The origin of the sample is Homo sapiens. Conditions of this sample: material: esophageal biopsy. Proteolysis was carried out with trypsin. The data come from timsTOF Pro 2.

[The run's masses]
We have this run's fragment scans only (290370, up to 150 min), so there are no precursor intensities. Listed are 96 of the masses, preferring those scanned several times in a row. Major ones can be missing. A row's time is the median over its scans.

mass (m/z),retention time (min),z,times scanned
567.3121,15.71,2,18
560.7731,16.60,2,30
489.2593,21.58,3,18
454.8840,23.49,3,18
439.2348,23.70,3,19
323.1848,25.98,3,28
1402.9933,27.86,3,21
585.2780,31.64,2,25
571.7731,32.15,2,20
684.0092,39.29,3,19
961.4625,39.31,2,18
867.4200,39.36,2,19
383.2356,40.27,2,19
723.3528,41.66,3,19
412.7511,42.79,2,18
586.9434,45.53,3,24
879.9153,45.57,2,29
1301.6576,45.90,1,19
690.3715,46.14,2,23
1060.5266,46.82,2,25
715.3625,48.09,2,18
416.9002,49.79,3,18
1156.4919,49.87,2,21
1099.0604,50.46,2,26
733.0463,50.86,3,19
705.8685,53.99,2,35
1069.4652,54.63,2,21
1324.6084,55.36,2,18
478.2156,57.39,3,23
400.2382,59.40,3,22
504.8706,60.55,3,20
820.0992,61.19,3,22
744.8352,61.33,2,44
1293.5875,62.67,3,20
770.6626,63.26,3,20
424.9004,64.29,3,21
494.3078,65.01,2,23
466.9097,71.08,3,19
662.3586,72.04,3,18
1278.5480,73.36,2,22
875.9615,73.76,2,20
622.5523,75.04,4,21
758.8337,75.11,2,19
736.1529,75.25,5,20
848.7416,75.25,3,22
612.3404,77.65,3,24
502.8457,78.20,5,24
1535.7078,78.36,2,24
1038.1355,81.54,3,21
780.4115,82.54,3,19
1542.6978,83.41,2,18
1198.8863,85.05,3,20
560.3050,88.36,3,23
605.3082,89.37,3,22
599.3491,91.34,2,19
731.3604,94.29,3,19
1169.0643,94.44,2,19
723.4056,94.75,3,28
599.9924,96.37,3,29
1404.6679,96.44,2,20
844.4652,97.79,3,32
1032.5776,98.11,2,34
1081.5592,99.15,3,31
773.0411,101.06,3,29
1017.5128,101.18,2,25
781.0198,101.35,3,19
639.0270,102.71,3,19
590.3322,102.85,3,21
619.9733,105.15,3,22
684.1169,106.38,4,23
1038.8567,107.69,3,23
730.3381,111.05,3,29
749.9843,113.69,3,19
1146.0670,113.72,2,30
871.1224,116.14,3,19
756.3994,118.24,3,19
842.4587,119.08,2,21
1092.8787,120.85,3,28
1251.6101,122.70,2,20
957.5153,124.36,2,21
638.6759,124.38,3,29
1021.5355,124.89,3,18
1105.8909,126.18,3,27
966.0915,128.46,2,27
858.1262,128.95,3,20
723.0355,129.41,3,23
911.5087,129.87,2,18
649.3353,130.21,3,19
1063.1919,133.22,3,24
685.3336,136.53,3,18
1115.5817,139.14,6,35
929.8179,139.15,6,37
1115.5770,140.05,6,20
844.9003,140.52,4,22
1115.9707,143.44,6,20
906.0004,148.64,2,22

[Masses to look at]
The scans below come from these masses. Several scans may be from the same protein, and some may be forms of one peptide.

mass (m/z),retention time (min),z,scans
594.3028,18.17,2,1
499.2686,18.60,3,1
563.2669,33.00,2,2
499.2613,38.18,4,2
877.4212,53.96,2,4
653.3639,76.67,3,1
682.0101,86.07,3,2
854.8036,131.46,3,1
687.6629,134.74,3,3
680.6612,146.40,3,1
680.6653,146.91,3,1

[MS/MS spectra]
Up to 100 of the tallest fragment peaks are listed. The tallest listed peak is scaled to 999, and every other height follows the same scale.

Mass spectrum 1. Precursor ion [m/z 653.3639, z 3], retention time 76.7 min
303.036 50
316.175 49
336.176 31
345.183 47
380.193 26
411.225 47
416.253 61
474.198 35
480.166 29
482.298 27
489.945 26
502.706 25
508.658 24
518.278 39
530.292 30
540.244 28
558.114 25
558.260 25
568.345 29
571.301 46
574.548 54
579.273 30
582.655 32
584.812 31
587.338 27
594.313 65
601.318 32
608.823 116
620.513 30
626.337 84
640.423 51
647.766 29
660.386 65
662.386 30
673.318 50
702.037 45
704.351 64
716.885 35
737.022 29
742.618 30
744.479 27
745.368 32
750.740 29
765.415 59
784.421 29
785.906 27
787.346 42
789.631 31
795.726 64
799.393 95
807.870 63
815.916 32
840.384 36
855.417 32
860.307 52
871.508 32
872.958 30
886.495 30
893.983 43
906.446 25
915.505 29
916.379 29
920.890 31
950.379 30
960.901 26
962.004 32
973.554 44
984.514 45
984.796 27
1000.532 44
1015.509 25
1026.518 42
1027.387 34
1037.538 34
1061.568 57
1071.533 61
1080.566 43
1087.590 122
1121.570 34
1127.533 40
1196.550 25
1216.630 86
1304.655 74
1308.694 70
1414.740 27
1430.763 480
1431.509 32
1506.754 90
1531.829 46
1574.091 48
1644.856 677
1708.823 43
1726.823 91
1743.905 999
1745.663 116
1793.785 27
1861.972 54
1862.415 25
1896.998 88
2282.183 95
Fragment assignments:
ion	m/z
y7	886.495
y8	973.554
y9	1087.590
y10	1216.630
y10²⁺	608.823
y12	1430.763
y13²⁺	765.415
y14	1644.856
y15	1743.905
b4-H2O	411.225
Match: TLVDVTLENSNIKDQIR
Match confidence: high
Protein: Myocardial zonula adherens protein (MYZAP, P0CAP1)

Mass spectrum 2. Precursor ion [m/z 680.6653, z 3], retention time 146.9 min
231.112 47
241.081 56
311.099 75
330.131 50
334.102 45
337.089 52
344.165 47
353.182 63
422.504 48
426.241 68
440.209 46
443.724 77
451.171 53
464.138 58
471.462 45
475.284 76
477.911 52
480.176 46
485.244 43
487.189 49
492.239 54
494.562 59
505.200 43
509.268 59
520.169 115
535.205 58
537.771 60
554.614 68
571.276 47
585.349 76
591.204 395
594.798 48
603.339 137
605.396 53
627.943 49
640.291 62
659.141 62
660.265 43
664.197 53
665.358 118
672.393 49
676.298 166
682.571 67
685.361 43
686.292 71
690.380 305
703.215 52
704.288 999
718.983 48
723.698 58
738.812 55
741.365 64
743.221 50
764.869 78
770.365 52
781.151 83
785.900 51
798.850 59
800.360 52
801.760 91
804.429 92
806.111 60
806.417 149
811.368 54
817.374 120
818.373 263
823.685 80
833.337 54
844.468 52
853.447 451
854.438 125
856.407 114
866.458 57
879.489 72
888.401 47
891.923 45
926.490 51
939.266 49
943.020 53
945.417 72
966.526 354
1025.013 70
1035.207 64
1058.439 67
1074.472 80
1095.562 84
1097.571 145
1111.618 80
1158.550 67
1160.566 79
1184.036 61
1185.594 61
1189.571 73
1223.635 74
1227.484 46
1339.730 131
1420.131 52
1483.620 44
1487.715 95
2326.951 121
Fragment assignments:
ion	m/z
y4	475.284
y5	603.339
y6	690.380
y7	853.447
y8	966.526
y9	1095.562
y10	1223.635
b3	334.102
b5	591.204
b6	704.288
b7	817.374
b8	945.417
b9	1074.472
b6-CH4SO	640.291
b6-H2O	686.292
b7-NH3	800.360
a6	676.298
internal IYSQ	492.239
Match: N[+0.9840]M[+15.9949]AEQIIQEIYSQIQSK
Match confidence: high
Could also be: NM[+15.9949]AEQ[+0.9840]IIQEIYSQIQSK (very low)
Too few site-determining ions to place the modification firmly.
Protein: Transketolase (TKT, P29401)

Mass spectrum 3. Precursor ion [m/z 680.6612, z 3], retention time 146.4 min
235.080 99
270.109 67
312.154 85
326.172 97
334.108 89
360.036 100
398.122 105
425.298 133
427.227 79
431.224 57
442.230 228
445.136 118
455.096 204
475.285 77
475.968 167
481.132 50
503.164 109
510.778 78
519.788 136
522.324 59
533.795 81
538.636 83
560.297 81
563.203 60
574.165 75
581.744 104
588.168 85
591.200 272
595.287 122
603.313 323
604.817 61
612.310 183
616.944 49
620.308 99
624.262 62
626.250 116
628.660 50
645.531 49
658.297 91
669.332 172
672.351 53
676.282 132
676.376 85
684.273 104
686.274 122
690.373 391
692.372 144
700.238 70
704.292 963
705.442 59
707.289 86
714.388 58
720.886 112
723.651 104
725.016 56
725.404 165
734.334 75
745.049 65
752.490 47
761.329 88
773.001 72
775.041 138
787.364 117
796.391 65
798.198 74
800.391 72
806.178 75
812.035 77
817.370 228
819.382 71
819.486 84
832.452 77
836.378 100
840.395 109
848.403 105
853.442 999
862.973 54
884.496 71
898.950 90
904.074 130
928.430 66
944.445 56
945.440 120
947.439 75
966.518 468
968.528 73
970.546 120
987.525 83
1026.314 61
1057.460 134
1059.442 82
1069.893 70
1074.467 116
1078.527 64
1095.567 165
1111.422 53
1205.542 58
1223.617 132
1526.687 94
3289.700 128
Same precursor as scan 2. Shared peaks include scan 2's b7, b9, y4, y6, y7, y8, y9 and y10.
Fragment assignments:
ion	m/z
y4	475.285
y6	690.373
y7	853.442
y7²⁺	427.227
y8	966.518
y9	1095.567
y10	1223.617
y10²⁺	612.310
y12²⁺	725.404
b3	334.108
b5	591.200
b6	704.292
b7	817.370
b8	945.440
b9	1074.467
y6-H2O	672.351
y9-NH3	1078.527
y10-H2O²⁺	603.313
b3-CH4SO	270.109
b4-H2O	445.136
b6-H2O	686.274
b9-NH3	1057.460
internal AEQI	442.230
Match: N[+0.9840]M[+15.9949]AEQIIQEIYSQIQSK
Match confidence: high
Protein: Transketolase (TKT, P29401)

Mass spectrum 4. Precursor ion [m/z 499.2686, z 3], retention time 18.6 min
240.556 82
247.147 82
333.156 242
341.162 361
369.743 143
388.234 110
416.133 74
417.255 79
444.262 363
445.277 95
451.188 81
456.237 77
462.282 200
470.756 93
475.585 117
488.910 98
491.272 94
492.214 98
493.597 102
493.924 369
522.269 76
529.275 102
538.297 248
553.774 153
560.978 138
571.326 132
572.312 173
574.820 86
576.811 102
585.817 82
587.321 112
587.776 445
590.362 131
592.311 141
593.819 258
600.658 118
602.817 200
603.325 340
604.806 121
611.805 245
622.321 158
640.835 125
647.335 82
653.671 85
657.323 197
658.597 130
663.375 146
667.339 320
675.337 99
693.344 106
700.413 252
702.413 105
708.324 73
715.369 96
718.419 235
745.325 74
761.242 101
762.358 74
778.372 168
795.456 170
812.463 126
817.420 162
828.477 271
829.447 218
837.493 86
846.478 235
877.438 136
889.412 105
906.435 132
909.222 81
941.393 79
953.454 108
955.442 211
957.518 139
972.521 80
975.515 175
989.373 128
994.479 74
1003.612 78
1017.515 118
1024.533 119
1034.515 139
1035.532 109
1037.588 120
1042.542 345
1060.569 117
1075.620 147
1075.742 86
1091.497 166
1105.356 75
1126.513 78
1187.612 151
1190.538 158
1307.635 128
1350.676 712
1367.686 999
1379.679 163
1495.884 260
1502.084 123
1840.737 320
Fragment assignments:
ion	m/z
y4	590.362
y5	718.419
y6	846.478
y8²⁺	538.297
y9²⁺	602.817
y10	1367.686
b6	778.372
b7	906.435
b8	1034.515
b10²⁺	675.337
y6-NH3	829.447
y7-NH3	957.518
y9-NH3	1187.612
y9-H2O²⁺	593.819
y10-NH3	1350.676
b7-NH3	889.412
precursor-NH3³⁺	493.597
internal QKW[+15.9949]L	572.312
Match: KYETQQQKW[+15.9949]LK
Match confidence: moderate
Protein: Kallikrein-13 (KLK13, Q9UKR3), if the peptide is right

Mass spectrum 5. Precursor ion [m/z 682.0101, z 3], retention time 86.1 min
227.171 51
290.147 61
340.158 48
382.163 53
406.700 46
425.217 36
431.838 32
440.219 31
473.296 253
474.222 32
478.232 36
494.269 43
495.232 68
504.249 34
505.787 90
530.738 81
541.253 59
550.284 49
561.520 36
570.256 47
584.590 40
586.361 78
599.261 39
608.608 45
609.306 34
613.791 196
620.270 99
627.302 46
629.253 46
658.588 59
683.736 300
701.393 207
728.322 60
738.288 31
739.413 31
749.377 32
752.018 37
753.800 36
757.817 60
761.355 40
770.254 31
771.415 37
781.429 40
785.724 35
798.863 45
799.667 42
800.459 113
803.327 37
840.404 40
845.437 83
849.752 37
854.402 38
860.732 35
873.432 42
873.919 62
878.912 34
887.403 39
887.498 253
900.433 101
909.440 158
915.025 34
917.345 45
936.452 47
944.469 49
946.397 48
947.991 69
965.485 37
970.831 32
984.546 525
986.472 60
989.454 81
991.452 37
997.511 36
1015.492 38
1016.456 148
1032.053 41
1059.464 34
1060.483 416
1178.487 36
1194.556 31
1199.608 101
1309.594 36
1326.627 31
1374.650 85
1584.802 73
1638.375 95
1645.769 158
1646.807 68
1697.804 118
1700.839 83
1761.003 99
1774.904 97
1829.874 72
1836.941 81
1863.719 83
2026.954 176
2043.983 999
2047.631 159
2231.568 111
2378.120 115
Fragment assignments:
ion	m/z
y5	586.361
y6	701.393
y7	800.459
y8	887.498
y9	984.546
y11	1194.556
y15	1645.769
y16²⁺	873.919
y17²⁺	909.440
b2	227.171
b9	989.454
b10	1060.483
y17-H2O²⁺	900.433
b13-NH3	1326.627
Match: ILATPPQEDAPSVDIANIR, carrying an aluminium ion in place of three protons (+23.958 Da) at an undetermined site
Match confidence: high
Protein: Transketolase (TKT, P29401)

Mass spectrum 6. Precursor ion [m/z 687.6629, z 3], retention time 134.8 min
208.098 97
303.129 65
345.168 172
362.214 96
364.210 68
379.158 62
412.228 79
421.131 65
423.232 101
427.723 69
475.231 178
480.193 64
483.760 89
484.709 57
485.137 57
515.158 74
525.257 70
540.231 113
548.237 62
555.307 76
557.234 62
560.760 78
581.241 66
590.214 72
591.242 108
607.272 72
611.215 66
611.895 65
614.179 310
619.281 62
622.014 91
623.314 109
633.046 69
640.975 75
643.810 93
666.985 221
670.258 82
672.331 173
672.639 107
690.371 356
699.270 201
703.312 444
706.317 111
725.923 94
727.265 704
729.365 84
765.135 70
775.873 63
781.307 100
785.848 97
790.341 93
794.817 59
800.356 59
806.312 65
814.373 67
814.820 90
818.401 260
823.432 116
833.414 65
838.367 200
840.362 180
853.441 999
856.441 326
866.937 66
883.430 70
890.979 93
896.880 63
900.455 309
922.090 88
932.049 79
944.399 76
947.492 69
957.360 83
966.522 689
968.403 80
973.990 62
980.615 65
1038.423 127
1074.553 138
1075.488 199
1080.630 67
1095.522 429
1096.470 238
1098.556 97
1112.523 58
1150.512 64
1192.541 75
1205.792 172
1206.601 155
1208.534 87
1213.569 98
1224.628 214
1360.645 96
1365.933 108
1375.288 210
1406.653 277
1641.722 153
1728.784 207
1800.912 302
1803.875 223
Relative to scan 2, this peptide measures about 20.99 Da heavier. Shared peaks include that scan's y6, y7 and y8.
Fragment assignments:
ion	m/z
y6	690.371
y7	853.441
y8	966.522
y8²⁺	483.760
y10²⁺	623.314
y15²⁺	900.455
y16²⁺	973.990
b5	590.214
b6	703.312
y14-NH3²⁺	856.441
internal YSQ	379.158
Match: NM[+15.9949]AEQIIQEIYSQIQSK plus a sodium ion in place of a proton (+21.982 Da), site not determined
Match confidence: high
Protein: Transketolase (TKT, P29401)

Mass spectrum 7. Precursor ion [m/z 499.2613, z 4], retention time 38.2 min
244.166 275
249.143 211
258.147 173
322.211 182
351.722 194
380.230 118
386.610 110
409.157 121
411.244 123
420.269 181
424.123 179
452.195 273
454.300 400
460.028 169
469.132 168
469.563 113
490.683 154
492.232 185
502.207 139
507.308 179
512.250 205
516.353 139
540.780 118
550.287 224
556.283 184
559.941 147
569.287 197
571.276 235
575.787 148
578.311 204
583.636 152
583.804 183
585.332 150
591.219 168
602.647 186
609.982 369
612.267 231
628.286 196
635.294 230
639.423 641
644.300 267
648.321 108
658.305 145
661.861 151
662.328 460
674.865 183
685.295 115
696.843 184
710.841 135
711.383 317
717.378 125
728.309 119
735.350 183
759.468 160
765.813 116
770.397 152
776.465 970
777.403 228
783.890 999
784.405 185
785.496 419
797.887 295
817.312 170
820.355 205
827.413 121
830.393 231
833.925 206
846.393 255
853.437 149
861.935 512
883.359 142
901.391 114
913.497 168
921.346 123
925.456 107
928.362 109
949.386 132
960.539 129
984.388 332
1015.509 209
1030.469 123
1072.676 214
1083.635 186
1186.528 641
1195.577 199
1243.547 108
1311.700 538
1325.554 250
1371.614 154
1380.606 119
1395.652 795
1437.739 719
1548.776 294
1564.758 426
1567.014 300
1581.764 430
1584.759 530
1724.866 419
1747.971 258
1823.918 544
Fragment assignments:
ion	m/z
y2	244.166
y4	454.300
y6	639.423
y7	776.465
y11²⁺	661.861
y12	1437.739
y13²⁺	783.890
y15²⁺	861.935
y16	1823.918
y7-NH3²⁺	380.230
y13-H2O	1548.776
y15-NH3²⁺	853.437
Match: GITGVEDKESW[+15.9949]HGKPLPK
Match confidence: moderate
Protein: Transketolase (TKT, P29401), if the peptide is right

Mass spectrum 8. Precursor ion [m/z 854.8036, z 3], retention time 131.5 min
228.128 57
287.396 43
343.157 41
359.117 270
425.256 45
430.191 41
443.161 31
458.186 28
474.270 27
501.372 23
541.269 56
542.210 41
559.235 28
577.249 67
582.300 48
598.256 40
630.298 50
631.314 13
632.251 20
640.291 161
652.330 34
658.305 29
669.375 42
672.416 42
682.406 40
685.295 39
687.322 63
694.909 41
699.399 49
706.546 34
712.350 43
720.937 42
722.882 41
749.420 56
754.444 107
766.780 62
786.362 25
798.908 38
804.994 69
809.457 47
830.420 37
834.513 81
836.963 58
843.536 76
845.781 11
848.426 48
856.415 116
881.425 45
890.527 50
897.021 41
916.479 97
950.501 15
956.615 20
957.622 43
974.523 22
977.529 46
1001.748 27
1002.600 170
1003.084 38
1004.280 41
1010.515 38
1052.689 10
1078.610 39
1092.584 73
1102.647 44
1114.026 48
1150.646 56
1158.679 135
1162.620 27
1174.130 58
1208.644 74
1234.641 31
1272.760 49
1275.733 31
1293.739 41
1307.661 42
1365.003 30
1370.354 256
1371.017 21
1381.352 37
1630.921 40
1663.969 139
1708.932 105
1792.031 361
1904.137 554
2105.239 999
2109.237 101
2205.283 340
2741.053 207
Fragment assignments:
ion	m/z
y4	501.372
y8	843.536
y9	956.615
y12	1293.739
y14²⁺	754.444
y16	1663.969
y18	1792.031
y20²⁺	1002.600
y21	2105.239
y22²⁺	1102.647
b3	359.117
b4	458.186
b5	559.235
b6	658.305
b24²⁺	1208.644
y12-H2O	1275.733
y13-H2O²⁺	694.909
b5-NH3	542.210
b6-H2O	640.291
b9-H2O	881.425
a4	430.191
Match: DDQVTVIGAGVTLHEALAAAELLKK
Match confidence: very high
Protein: Transketolase (TKT, P29401)

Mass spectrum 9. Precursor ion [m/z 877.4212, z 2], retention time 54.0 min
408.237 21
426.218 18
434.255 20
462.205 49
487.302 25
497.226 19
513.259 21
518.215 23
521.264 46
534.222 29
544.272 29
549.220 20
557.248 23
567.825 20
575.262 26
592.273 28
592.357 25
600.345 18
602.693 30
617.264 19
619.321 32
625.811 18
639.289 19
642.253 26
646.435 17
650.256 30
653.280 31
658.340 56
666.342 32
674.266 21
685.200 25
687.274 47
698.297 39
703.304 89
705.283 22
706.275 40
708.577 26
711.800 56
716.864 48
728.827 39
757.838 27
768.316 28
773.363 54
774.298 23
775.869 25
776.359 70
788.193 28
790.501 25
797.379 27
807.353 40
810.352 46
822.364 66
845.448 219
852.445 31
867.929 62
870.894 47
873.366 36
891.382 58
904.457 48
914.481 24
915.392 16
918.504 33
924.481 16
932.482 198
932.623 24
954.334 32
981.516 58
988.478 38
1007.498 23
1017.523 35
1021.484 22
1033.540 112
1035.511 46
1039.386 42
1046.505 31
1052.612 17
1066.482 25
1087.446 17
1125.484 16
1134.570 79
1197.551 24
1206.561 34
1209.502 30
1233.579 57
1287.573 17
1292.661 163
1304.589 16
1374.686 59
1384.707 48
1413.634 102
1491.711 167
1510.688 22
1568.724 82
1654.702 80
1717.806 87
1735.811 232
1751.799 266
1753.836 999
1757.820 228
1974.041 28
Fragment assignments:
ion	m/z
y4	521.264
y7	845.448
y8	932.482
y9	1033.540
y10	1134.570
y12	1292.661
b4	462.205
b8	822.364
b12	1233.579
b14	1510.688
y8-H2O	914.481
y14-NH3²⁺	775.869
b7-H2O	703.304
b9-H2O	891.382
precursor	1753.836
Match: VSGW[+31.9898]GTTTSPQVNYPK
Match confidence: very low
Protein: Kallikrein-13 (KLK13, Q9UKR3), if the peptide is right

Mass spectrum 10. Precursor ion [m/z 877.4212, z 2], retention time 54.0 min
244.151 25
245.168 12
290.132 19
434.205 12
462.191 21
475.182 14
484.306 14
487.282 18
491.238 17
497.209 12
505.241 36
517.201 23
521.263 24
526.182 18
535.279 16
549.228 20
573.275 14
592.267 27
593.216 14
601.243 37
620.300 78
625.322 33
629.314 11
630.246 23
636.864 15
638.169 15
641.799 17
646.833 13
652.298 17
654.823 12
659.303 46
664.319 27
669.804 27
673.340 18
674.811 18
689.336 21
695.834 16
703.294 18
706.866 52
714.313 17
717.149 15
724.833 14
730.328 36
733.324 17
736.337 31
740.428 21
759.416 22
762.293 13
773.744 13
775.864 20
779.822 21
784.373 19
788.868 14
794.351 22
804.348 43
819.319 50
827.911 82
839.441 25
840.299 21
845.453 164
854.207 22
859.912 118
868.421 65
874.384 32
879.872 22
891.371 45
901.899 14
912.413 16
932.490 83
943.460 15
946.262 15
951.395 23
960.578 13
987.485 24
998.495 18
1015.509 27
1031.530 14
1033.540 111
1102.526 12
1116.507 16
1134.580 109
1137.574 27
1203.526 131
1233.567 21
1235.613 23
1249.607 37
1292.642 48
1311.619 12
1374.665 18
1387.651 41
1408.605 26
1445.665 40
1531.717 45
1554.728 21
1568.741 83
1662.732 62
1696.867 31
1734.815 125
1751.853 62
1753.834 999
Fragment assignments:
ion	m/z
y4	521.263
y7	845.453
y8	932.490
y9	1033.540
y10	1134.580
y11	1235.613
y12	1292.642
y12²⁺	646.833
y14²⁺	784.373
b4	462.191
b12	1233.567
y9-H2O	1015.509
y14-NH3²⁺	775.864
b7-H2O	703.294
b8-H2O	804.348
b9-H2O	891.371
b11-H2O	1116.507
a4	434.205
precursor-H2O²⁺	868.421
precursor	1753.834
internal TTS	290.132
internal QVNY	505.241
Match: VSGW[+31.9898]GTTTSPQVNYPK
Match confidence: high
Protein: Kallikrein-13 (KLK13, Q9UKR3)

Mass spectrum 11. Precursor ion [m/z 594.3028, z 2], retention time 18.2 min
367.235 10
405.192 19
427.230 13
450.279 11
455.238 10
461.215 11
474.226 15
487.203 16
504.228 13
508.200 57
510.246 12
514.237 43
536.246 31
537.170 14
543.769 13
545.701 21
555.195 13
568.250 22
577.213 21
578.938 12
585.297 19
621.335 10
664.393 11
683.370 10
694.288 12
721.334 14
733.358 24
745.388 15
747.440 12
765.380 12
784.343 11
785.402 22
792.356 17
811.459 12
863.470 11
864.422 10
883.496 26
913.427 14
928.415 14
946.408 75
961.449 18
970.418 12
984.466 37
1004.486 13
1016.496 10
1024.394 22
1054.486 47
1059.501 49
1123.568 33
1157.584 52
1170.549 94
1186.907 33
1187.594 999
Fragment assignments:
ion	m/z
y3	405.192
y4	568.250
y7	946.408
y8	1059.501
y7-H2O	928.415
b6-H2O	765.380
precursor-H2O²⁺	585.297
precursor	1187.594
Match: KLYSQYEEK
Match confidence: high
Protein: Myocardial zonula adherens protein (MYZAP, P0CAP1)

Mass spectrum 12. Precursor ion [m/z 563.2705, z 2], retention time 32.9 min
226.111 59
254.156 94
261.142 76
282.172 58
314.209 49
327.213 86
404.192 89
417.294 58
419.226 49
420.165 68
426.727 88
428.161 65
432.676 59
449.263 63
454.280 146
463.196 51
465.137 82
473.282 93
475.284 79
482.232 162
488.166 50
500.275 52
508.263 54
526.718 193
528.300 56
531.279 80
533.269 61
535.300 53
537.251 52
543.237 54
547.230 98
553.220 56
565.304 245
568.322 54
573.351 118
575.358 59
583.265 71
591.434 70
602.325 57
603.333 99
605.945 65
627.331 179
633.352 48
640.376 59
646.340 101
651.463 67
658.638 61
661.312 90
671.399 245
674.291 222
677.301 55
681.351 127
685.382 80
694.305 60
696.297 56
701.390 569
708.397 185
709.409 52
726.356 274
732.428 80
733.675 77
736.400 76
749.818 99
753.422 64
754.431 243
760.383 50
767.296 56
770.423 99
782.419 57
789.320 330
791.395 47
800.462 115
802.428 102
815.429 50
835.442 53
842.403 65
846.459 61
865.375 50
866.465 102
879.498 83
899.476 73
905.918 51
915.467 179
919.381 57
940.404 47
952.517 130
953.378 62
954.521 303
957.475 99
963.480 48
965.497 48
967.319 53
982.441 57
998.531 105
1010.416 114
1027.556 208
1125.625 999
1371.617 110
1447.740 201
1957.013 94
Fragment assignments: no assignments
Match: no confident match

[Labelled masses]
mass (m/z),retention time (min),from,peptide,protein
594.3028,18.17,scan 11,KLYSQYEEK,MYZAP
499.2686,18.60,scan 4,KYETQQQKW[+15.9949]LK (uncertain),"KLK13, if the peptide is right"
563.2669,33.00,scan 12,no label,-
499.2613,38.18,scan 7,GITGVEDKESW[+15.9949]HGKPLPK (uncertain),"TKT, if the peptide is right"
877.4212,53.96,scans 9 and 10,VSGW[+31.9898]GTTTSPQVNYPK,KLK13
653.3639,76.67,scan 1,TLVDVTLENSNIKDQIR,MYZAP
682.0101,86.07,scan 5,"ILATPPQEDAPSVDIANIR plus an aluminium ion in place of three protons (+23.958 Da), site not determined",TKT
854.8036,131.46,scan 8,DDQVTVIGAGVTLHEALAAAELLKK,TKT
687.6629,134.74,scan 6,NM[+15.9949]AEQIIQEIYSQIQSK with a sodium ion in place of a proton (+21.982 Da); the site is not settled,TKT
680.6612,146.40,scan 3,N[+0.9840]M[+15.9949]AEQIIQEIYSQIQSK,TKT
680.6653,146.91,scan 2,N[+0.9840]M[+15.9949]AEQIIQEIYSQIQSK (site uncertain),TKT

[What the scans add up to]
- Scans 1 and 11: 2 peptides of Myocardial zonula adherens protein (MYZAP, P0CAP1). These scans cover residues 177-193 and 244-252 of its 466 residues.
- Scans 2, 3, 5, 6 and 8: 3 peptides of Transketolase (TKT, P29401). These scans cover residues 265-281, 284-302 and 500-524 of its 623 residues. Scan 7 may belong here too.